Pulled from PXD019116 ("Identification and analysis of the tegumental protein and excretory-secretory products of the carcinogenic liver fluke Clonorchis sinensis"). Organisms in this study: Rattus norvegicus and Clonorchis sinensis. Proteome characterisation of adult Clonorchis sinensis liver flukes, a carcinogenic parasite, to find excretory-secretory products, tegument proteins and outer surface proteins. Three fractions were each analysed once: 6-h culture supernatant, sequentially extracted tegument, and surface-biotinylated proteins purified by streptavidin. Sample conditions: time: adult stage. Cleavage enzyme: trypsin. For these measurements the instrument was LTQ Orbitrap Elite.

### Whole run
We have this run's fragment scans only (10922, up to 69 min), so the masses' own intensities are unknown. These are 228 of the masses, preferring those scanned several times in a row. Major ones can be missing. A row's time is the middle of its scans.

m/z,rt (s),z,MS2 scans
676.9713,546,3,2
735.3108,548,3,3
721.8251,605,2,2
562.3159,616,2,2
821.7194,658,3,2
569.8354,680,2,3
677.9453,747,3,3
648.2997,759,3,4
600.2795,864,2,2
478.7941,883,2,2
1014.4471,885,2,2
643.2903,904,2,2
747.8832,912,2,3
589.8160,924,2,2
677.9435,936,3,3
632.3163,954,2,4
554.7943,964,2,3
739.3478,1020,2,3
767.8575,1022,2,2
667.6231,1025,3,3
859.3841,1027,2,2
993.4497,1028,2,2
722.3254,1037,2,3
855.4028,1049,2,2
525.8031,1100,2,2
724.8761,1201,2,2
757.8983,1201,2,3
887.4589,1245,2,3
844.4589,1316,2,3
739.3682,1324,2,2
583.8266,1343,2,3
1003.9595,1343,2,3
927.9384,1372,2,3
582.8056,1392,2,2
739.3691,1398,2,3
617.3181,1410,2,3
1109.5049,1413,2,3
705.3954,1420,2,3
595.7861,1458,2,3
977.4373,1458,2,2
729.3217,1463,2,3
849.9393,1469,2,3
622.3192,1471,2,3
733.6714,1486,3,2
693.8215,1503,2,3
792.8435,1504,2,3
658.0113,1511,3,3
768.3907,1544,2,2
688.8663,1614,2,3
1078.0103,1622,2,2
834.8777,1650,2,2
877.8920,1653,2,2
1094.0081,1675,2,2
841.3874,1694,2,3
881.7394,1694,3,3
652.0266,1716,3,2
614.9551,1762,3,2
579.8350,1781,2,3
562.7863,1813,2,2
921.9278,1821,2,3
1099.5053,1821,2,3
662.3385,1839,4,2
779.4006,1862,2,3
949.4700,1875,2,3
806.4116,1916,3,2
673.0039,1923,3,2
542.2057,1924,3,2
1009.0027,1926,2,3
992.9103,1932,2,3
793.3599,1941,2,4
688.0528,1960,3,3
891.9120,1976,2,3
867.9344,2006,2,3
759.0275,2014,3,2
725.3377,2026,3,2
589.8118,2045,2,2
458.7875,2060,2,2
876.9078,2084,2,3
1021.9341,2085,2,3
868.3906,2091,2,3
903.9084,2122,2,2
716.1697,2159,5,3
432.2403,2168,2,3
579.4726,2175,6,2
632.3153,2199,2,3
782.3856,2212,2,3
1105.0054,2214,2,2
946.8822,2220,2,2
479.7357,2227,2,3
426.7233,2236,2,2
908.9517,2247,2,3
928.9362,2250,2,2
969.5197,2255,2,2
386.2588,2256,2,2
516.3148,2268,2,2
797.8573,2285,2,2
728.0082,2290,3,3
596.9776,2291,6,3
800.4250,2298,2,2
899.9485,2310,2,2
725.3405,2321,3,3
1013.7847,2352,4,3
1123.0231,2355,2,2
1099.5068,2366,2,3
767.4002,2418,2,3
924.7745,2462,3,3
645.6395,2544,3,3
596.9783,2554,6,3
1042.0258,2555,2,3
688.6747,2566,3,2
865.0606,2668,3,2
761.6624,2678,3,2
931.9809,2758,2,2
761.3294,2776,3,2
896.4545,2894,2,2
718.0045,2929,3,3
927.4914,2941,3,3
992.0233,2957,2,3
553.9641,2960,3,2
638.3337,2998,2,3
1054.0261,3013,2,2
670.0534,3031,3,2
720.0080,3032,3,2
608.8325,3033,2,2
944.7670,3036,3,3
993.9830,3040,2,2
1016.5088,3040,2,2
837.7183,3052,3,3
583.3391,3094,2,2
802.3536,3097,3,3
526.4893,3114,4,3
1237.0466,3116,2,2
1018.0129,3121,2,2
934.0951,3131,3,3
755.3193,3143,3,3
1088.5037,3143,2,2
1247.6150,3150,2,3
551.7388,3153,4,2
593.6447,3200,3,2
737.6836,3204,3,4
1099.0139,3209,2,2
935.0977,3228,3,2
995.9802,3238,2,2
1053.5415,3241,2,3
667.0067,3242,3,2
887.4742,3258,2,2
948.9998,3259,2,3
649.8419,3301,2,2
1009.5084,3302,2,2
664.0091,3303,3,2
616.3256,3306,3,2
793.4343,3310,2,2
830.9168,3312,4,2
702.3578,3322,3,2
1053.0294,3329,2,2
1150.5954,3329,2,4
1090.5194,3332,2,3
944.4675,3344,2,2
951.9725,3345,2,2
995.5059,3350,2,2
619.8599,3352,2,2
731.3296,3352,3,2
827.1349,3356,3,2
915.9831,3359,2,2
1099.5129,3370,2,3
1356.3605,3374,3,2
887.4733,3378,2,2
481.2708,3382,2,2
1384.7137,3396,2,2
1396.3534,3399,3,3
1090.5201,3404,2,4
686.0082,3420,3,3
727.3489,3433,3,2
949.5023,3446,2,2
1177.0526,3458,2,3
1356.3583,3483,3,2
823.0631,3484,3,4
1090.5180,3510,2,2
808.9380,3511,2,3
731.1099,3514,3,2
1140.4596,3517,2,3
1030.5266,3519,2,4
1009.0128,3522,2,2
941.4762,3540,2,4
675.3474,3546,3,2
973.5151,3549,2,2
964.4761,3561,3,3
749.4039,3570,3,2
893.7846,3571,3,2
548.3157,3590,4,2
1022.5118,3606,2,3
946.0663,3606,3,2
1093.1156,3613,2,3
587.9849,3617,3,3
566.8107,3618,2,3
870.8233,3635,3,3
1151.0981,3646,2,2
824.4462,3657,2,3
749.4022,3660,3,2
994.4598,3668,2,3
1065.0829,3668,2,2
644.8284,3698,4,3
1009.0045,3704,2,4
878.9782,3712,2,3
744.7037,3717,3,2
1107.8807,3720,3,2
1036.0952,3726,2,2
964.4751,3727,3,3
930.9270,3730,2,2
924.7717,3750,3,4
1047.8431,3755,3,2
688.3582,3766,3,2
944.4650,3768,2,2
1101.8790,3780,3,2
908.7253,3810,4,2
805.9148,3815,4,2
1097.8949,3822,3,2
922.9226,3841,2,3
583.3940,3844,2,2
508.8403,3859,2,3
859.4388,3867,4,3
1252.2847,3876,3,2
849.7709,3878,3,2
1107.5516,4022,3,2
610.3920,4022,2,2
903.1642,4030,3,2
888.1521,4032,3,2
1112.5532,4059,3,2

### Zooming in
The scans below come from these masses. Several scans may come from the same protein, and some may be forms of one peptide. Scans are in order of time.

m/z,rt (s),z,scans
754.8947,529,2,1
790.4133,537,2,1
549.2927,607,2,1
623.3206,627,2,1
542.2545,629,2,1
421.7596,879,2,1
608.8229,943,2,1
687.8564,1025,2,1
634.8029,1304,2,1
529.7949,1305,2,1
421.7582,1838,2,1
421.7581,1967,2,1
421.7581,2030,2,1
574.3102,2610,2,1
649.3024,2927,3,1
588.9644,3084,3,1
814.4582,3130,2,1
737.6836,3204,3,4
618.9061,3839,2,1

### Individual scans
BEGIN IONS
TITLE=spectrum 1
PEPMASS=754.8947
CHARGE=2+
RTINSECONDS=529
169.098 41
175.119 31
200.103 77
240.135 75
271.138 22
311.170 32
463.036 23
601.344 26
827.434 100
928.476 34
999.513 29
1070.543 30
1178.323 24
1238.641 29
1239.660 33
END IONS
Likeliest peptide: AQAPAAATPAAAPSTGR [90%]
Interpreted peaks: 175.119 y1+; 827.434 y9+; 928.476 y10+; 999.513 y11+; 1070.543 y12+; 1238.641 y14+; 200.103 b2+; 271.138 b3+; 169.098 int AP; 311.170 int APAA

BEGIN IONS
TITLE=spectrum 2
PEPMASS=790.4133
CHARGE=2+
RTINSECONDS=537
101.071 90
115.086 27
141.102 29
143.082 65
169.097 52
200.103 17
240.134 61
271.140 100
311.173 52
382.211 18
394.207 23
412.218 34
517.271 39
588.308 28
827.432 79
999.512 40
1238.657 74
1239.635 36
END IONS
Relative to scan 1, this peptide measures about 71.04 Da heavier. The peaks in common include that scan's y9+, y11+ and y14+. Moved by the same mass: that scan's b2+ to 271.140 (b3+ here).
Likeliest peptide: AAQAPAAATPAAAPSTGR [90%]
Interpreted peaks: 517.271 y5+; 588.308 y6+; 827.432 y9+; 999.512 y11+; 1238.657 y14+; 143.082 b2+; 271.140 b3+; 115.086 a2+; 141.102 int AP-CO; 169.097 int AP; 200.103 int AQ; 240.134 int APA; 311.173 int APAA; 412.218 int PAAAT; 101.071 imm. Q

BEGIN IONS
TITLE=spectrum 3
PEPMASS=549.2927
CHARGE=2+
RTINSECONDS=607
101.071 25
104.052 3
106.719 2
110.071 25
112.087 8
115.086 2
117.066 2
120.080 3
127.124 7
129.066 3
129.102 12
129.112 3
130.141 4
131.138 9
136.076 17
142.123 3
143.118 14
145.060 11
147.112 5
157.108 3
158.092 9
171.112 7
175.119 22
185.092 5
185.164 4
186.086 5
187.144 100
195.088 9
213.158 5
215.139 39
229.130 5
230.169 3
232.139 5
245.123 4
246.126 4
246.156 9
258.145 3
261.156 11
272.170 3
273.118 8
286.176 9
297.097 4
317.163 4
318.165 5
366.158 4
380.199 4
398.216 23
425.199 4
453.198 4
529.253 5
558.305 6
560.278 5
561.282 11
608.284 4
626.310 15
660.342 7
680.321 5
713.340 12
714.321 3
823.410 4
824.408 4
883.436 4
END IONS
Likeliest peptide: TLAVSPMHGGK [99%]
Interpreted peaks: 147.112 y1+; 261.156 y3+; 398.216 y4+; 529.253 y5+; 626.310 y6+; 713.340 y7+; 883.436 y9+; 215.139 b2+; 286.176 b3+; 129.102 y1-H2O+; 187.144 a2+; 143.118 int AV-CO; 171.112 int AV; 185.092 int SP; 195.088 int HG; 258.145 int AVS; 366.158 int PMH; 104.052 imm. M; 110.071 imm. H

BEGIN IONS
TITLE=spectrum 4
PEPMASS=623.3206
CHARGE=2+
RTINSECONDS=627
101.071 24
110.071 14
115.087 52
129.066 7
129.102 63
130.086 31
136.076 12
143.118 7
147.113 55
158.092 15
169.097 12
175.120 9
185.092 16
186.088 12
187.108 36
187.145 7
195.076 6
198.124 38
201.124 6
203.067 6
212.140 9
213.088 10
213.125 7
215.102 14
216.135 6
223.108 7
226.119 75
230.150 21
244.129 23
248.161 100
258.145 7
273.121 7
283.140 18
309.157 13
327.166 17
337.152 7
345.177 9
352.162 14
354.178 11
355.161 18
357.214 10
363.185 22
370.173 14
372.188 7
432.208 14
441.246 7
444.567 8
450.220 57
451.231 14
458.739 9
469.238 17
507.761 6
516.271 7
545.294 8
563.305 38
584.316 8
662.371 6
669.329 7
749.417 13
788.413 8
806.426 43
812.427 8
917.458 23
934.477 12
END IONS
Likeliest peptide: VDPQGSVISDTK [99%]
Interpreted peaks: 147.113 y1+; 248.161 y2+; 363.185 y3+; 450.220 y4+; 563.305 y5+; 662.371 y6+; 806.426 y8+; 934.477 y9+; 516.271 y10++; 215.102 b2+; 129.102 y1-H2O+; 130.086 y1-NH3+; 230.150 y2-H2O+; 345.177 y3-H2O+; 432.208 y4-H2O+; 545.294 y5-H2O+; 788.413 y8-H2O+; 917.458 y9-NH3+; 458.739 y9-H2O++; 507.761 y10-NH3++; 187.108 a2+; 158.092 int QG-CO; 185.092 int DP-CO; 186.088 int QG; 198.124 int PQ-CO; 201.124 int IS; 203.067 int SD; 213.088 int DP; 226.119 int PQ; 244.129 int GSV; 273.121 int QGS; 283.140 int PQG; 357.214 int GSVI; 370.173 int PQGS; 372.188 int QGSV; 469.238 int PQGSV; 101.071 imm. Q

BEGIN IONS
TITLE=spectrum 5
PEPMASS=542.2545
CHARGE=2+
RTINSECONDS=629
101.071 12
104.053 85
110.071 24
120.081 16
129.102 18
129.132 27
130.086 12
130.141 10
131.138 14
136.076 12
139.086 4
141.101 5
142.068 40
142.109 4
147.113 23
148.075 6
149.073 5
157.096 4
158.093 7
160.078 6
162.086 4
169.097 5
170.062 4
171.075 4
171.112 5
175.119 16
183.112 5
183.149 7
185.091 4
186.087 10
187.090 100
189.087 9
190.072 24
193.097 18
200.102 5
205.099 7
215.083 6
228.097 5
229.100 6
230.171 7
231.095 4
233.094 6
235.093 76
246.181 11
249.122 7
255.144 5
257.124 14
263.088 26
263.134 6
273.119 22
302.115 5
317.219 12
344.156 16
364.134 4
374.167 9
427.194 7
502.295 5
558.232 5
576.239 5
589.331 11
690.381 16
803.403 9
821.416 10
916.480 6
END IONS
Likeliest peptide: MMMTSGQAVK [99%]
Interpreted peaks: 147.113 y1+; 246.181 y2+; 317.219 y3+; 502.295 y5+; 589.331 y6+; 690.381 y7+; 821.416 y8+; 263.088 b2+; 129.102 y1-H2O+; 130.086 y1-NH3+; 803.403 y8-H2O+; 235.093 a2+; 257.124 int GQA; 273.119 int SGQ; 344.156 int SGQA; 364.134 int MMT; 374.167 int TSGQ; 101.071 imm. Q; 104.053 imm. M

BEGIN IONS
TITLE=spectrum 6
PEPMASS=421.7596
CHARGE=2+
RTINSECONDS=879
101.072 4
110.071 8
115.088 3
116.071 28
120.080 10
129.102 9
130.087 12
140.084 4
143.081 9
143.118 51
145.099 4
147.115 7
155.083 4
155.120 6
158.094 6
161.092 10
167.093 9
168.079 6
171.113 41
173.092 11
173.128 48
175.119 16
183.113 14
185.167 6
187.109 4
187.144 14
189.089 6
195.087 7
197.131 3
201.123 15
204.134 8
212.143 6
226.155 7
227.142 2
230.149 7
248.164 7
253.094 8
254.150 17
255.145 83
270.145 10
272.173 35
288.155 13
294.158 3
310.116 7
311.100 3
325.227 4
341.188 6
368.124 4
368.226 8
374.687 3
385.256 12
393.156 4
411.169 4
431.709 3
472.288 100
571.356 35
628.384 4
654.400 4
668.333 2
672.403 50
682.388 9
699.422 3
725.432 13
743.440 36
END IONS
Likeliest peptide: VATVSLPR [95%]
Interpreted peaks: 175.119 y1+; 272.173 y2+; 385.256 y3+; 472.288 y4+; 672.403 y6+; 743.440 y7+; 171.113 b2+; 158.094 y1-NH3+; 255.145 y2-NH3+; 368.226 y3-NH3+; 654.400 y6-H2O+; 725.432 y7-H2O+; 254.150 b3-H2O+; 143.118 a2+; 145.099 int AT-CO; 155.083 int AT-H2O; 173.092 int AT; 173.128 int TV-CO; 183.113 int TV-H2O; 187.109 int VS; 201.123 int TV; 270.145 int TVS-H2O; 288.155 int TVS

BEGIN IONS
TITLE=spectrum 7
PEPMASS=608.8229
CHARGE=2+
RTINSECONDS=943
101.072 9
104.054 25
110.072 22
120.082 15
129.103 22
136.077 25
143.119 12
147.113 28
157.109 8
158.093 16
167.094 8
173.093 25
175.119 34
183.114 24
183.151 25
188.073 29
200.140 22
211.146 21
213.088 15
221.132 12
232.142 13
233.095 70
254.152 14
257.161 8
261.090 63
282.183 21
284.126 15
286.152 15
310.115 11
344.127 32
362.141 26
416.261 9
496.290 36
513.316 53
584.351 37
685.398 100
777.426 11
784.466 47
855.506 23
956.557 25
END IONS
Likeliest peptide: METAVTAPIAGR [99%]
Interpreted peaks: 175.119 y1+; 232.142 y2+; 416.261 y4+; 513.316 y5+; 584.351 y6+; 685.398 y7+; 784.466 y8+; 855.506 y9+; 956.557 y10+; 261.090 b2+; 362.141 b3+; 157.109 y1-H2O+; 158.093 y1-NH3+; 286.152 y3-NH3+; 496.290 y5-NH3+; 344.127 b3-H2O+; 233.095 a2+; 173.093 int TA; 183.151 int PI-CO; 211.146 int PI; 282.183 int API; 104.054 imm. M

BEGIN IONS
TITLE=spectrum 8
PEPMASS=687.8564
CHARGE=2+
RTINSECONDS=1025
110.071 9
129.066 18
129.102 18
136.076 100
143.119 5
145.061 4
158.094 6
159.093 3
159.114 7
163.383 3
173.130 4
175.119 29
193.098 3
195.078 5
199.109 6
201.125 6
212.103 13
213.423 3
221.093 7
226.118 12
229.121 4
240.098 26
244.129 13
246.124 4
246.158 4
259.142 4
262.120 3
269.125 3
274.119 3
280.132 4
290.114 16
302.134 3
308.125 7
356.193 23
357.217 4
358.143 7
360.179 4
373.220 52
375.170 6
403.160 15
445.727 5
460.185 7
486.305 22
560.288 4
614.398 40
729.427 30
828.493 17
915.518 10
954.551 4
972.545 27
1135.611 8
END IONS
Likeliest peptide: [Gln->pyro-Glu]-QQYGSVDKLPTR [99%]
Interpreted peaks: 175.119 y1+; 373.220 y3+; 486.305 y4+; 614.398 y5+; 729.427 y6+; 828.493 y7+; 915.518 y8+; 972.545 y9+; 1135.611 y10+; 240.098 b2+; 403.160 b3+; 460.185 b4+; 158.094 y1-NH3+; 259.142 y2-NH3+; 356.193 y3-NH3+; 212.103 a2+; 375.170 a3+; 145.061 int GS; 193.098 int YG-CO; 199.109 int PT; 221.093 int YG; 244.129 int DK; 290.114 int YGS-H2O; 302.134 int SVD; 308.125 int YGS; 136.076 imm. Y

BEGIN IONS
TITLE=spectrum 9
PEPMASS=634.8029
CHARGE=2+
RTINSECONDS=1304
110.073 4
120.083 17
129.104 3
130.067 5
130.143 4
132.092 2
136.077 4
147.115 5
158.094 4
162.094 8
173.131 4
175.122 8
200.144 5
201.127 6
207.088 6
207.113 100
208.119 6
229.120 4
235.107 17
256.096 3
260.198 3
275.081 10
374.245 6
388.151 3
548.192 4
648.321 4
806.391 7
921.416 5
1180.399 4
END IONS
Likeliest peptide: SFLDSANC[Carbamidomethyl]NLK [99%]
Interpreted peaks: 147.115 y1+; 260.198 y2+; 374.245 y3+; 648.321 y5+; 806.391 y7+; 921.416 y8+; 235.107 b2+; 129.104 y1-H2O+; 207.113 a2+; 201.127 int LD-CO; 229.120 int LD; 388.151 int DSAN; 120.083 imm. F

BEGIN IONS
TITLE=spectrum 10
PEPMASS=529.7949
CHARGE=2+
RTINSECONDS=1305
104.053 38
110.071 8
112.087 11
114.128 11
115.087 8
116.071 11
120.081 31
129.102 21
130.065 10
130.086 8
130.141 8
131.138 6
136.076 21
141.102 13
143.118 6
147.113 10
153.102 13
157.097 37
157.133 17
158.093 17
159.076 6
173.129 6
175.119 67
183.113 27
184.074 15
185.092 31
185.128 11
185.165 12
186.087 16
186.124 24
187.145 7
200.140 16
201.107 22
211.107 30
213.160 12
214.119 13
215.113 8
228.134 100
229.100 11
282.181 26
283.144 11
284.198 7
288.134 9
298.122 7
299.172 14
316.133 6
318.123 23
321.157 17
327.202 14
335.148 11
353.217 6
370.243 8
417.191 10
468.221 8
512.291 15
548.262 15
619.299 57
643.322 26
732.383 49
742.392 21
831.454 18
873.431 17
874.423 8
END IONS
Likeliest peptide: LNVLANVC[Carbamidomethyl]R [95%]
Interpreted peaks: 175.119 y1+; 335.148 y2+; 548.262 y4+; 619.299 y5+; 732.383 y6+; 831.454 y7+; 228.134 b2+; 327.202 b3+; 158.093 y1-NH3+; 318.123 y2-NH3+; 417.191 y3-NH3+; 211.107 b2-NH3+; 200.140 a2+; 284.198 int VLA; 299.172 int LAN; 112.087 imm. R-NH3

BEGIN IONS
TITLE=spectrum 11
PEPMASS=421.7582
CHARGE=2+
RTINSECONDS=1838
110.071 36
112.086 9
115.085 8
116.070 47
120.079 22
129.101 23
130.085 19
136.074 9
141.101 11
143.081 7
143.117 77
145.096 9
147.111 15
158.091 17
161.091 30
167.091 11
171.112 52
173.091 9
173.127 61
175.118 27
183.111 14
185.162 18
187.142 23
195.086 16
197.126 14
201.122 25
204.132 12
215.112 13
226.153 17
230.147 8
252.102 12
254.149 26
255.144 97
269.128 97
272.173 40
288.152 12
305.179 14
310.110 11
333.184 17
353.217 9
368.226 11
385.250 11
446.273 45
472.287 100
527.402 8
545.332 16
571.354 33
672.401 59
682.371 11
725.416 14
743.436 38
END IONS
Same precursor as scan 6, but 16 min later. Shared peaks include scan 6's b2+, y1+, y2+, y3+, y4+, y6+ and y7+.
Likeliest peptide: VATVSLPR [95%]
Interpreted peaks: 175.118 y1+; 272.173 y2+; 385.250 y3+; 472.287 y4+; 672.401 y6+; 743.436 y7+; 171.112 b2+; 158.091 y1-NH3+; 255.144 y2-NH3+; 368.226 y3-NH3+; 254.149 b3-H2O+; 353.217 b4-H2O+; 143.117 a2+; 145.096 int AT-CO; 173.091 int AT; 173.127 int TV-CO; 183.111 int TV-H2O; 201.122 int TV; 288.152 int TVS; 112.086 imm. R-NH3

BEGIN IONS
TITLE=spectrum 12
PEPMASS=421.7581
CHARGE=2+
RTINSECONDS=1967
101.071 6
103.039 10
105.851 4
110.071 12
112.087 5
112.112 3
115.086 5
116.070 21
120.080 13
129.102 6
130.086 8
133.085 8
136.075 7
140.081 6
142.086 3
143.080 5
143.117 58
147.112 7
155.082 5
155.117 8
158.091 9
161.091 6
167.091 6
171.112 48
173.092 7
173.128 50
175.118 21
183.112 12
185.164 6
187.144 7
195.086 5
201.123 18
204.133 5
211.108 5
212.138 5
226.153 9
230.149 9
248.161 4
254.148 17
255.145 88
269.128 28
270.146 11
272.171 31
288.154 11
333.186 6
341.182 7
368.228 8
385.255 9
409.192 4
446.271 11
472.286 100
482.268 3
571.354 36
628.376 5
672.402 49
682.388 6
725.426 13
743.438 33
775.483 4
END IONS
Same precursor as scan 11, but 2 min later. The peaks in common include scan 11's b2+, y1+, y2+, y3+, y4+, y6+ and y7+.
Likeliest peptide: VATVSLPR [95%]
Interpreted peaks: 175.118 y1+; 272.171 y2+; 385.255 y3+; 472.286 y4+; 672.402 y6+; 743.438 y7+; 171.112 b2+; 158.091 y1-NH3+; 255.145 y2-NH3+; 368.228 y3-NH3+; 725.426 y7-H2O+; 254.148 b3-H2O+; 143.117 a2+; 155.082 int AT-H2O; 173.092 int AT; 173.128 int TV-CO; 183.112 int TV-H2O; 201.123 int TV; 270.146 int TVS-H2O; 288.154 int TVS; 112.087 imm. R-NH3

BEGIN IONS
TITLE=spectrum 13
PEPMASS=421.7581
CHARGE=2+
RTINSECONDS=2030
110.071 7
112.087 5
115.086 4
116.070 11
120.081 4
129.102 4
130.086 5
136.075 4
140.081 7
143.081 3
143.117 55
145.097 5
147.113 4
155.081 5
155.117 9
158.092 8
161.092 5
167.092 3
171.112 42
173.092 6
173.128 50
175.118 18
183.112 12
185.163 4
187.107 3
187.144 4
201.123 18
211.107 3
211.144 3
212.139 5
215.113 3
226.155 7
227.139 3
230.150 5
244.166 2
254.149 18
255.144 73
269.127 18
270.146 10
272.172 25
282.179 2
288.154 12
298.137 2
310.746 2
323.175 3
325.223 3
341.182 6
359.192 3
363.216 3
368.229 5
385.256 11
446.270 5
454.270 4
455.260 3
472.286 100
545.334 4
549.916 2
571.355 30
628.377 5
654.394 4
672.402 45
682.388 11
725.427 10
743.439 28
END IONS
Same precursor as scan 12. Recurring here: that scan's b2+, y1+, y2+, y3+, y4+, y6+ and y7+.
Likeliest peptide: VATVSLPR [95%]
Interpreted peaks: 175.118 y1+; 272.172 y2+; 385.256 y3+; 472.286 y4+; 672.402 y6+; 743.439 y7+; 171.112 b2+; 158.092 y1-NH3+; 255.144 y2-NH3+; 368.229 y3-NH3+; 455.260 y4-NH3+; 654.394 y6-H2O+; 725.427 y7-H2O+; 363.216 y7-H2O++; 254.149 b3-H2O+; 143.117 a2+; 244.166 a3+; 145.097 int AT-CO; 155.081 int AT-H2O; 173.092 int AT; 173.128 int TV-CO; 183.112 int TV-H2O; 187.107 int VS; 201.123 int TV; 211.144 int LP; 270.146 int TVS-H2O; 288.154 int TVS; 359.192 int ATVS; 112.087 imm. R-NH3

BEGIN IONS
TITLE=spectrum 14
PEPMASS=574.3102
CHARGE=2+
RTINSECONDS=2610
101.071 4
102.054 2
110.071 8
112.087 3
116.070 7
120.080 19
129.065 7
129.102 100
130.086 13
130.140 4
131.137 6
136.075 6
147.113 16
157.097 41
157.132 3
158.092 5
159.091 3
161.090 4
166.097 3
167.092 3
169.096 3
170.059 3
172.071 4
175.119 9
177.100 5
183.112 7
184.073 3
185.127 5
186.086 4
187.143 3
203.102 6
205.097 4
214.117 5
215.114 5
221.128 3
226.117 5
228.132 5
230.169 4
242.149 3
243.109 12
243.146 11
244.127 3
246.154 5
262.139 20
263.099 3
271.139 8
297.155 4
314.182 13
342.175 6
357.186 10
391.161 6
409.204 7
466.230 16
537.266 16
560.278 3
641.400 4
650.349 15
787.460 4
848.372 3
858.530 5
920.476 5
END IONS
Likeliest peptide: GVAGGGVLAGFDK [99%]
Interpreted peaks: 147.113 y1+; 262.139 y2+; 409.204 y3+; 466.230 y4+; 537.266 y5+; 650.349 y6+; 920.476 y10+; 157.097 b2+; 228.132 b3+; 342.175 b5+; 130.086 y1-NH3+; 244.127 y2-H2O+; 129.102 a2+; 314.182 a5+; 101.071 int AG-CO; 129.065 int AG; 157.132 int LA-CO; 172.071 int GGG; 177.100 int GF-CO; 185.127 int LA; 186.086 int AGG; 205.097 int GF; 214.117 int GGV; 242.149 int LAG; 243.109 int AGGG; 271.139 int GGGV; 391.161 int AGFD; 120.080 imm. F

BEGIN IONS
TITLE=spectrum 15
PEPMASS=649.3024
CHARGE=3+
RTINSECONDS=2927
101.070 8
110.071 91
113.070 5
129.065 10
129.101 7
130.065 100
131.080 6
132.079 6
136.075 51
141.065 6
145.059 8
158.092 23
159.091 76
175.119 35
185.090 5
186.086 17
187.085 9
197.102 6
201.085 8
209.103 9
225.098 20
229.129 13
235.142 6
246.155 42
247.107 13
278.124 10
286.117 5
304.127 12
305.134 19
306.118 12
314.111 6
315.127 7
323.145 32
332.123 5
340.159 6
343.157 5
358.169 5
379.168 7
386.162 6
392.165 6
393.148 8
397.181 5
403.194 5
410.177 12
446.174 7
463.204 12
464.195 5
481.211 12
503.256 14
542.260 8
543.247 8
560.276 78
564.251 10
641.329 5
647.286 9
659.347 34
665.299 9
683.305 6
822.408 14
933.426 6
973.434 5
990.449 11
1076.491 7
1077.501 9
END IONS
Likeliest peptide: no reliable match

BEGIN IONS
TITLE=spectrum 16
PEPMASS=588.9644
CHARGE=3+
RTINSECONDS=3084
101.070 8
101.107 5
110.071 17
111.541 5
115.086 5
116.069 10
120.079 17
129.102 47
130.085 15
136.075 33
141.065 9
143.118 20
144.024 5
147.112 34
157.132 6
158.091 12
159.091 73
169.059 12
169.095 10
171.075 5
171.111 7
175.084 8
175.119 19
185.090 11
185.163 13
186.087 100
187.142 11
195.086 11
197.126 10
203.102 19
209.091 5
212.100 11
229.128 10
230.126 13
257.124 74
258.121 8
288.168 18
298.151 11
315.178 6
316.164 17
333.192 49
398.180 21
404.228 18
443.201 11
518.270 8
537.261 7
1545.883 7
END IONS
Likeliest peptide: no peptide assigned

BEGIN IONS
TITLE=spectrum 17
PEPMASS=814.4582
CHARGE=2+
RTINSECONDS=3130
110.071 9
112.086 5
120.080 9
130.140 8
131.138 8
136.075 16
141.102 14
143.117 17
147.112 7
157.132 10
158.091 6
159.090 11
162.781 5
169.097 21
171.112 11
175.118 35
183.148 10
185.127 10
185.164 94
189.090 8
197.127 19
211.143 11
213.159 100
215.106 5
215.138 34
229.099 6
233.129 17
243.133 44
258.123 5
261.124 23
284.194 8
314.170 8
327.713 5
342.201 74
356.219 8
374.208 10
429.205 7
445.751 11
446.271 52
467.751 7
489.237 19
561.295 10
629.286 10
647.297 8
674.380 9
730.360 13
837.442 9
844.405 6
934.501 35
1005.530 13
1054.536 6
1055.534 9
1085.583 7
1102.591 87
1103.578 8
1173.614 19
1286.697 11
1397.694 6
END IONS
Likeliest peptide: VIEIAPAPYLDSAIR [99%]
Interpreted peaks: 175.118 y1+; 446.271 y4+; 561.295 y5+; 674.380 y6+; 837.442 y7+; 934.501 y8+; 467.751 y8++; 1005.530 y9+; 1102.591 y10+; 1173.614 y11+; 1286.697 y12+; 213.159 b2+; 342.201 b3+; 158.091 y1-NH3+; 185.164 a2+; 141.102 int AP-CO; 157.132 int IA-CO; 169.097 int AP; 185.127 int IA; 215.138 int IE-CO; 233.129 int PY-CO; 243.133 int IE; 261.124 int PY; 314.170 int EIA; 356.219 int IEI; 374.208 int PYL; 647.297 int PYLDSA; 112.086 imm. R-NH3; 136.075 imm. Y

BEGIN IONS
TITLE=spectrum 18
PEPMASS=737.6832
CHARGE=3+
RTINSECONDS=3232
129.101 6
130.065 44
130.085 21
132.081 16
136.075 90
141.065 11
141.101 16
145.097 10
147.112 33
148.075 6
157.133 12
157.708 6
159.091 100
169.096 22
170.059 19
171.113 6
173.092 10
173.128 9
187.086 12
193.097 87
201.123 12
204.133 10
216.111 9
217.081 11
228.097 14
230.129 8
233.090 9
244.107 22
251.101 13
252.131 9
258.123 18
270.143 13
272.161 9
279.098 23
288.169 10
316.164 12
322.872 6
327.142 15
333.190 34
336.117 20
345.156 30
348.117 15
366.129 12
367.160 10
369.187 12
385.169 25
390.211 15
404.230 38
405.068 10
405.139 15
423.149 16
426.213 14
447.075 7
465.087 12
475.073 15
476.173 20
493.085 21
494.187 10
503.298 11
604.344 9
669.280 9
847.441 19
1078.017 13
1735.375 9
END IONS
Likeliest peptide: no reliable match

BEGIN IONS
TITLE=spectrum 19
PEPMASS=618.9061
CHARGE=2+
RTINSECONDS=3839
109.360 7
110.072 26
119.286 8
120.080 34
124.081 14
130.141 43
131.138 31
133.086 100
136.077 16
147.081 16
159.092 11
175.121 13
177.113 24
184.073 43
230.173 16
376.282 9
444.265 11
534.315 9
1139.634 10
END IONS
Likeliest peptide: unassigned

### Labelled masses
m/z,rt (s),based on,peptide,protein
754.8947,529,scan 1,AQAPAAATPAAAPSTGR,ATP synthase subunit beta (A0A8T1MTZ3)
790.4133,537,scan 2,AAQAPAAATPAAAPSTGR,ATP synthase subunit beta (A0A8T1MTZ3)
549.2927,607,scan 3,TLAVSPMHGGK,Pyruvate carboxylase (A0A8T1LZE6)
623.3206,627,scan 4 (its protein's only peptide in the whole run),VDPQGSVISDTK,Dye-decolorizing peroxidase YfeX (A0A419PJB7) (rests on one peptide)
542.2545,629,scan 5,MMMTSGQAVK,ADP/ATP translocase (A0A419PXQ8)
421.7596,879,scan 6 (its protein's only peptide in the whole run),VATVSLPR,"Trypsin (P00761) of Sus scrofa, a contaminant (rests on one peptide)"
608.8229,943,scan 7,METAVTAPIAGR,Pyruvate carboxylase (A0A8T1LZE6)
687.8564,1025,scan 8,[Gln->pyro-Glu]-QQYGSVDKLPTR,Pyruvate carboxylase (A0A8T1LZE6)
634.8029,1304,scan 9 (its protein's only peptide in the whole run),SFLDSANC[Carbamidomethyl]NLK,Calcium binding protein (Q8MUB9) (rests on one peptide)
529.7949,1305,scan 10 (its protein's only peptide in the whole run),LNVLANVC[Carbamidomethyl]R,oxoglutarate dehydrogenase (succinyl-transferring) (H2KTC5) (rests on one peptide)
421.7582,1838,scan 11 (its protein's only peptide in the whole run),VATVSLPR,"Trypsin (P00761) of Sus scrofa, a contaminant (rests on one peptide)"
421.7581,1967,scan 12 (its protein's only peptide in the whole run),VATVSLPR,"Trypsin (P00761) of Sus scrofa, a contaminant (rests on one peptide)"
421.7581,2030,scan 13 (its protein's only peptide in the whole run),VATVSLPR,"Trypsin (P00761) of Sus scrofa, a contaminant (rests on one peptide)"
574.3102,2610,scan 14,GVAGGGVLAGFDK,ADP/ATP translocase (A0A419PXQ8)
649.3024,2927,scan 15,unlabelled,-
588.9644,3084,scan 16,unlabelled,-
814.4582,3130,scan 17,VIEIAPAPYLDSAIR,Pyruvate carboxylase (A0A8T1LZE6)
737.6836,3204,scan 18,unlabelled,-
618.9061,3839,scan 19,unlabelled,-

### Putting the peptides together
- Scans 1 and 2: 2 peptides of ATP synthase subunit beta (CSKR_107118, A0A8T1MTZ3). These scans cover residues 39-56 of its 522 residues.
- Scans 3, 7, 8 and 17: 4 peptides of Pyruvate carboxylase (CSKR_100146, A0A8T1LZE6). These scans cover residues 280-294, 1032-1043, 1069-1079 and 1151-1162 of its 1185 residues.
- Scans 5 and 14: 2 peptides of ADP/ATP translocase (CSKR_114088, A0A419PXQ8). These scans cover residues 243-252 and 283-295 of its 311 residues.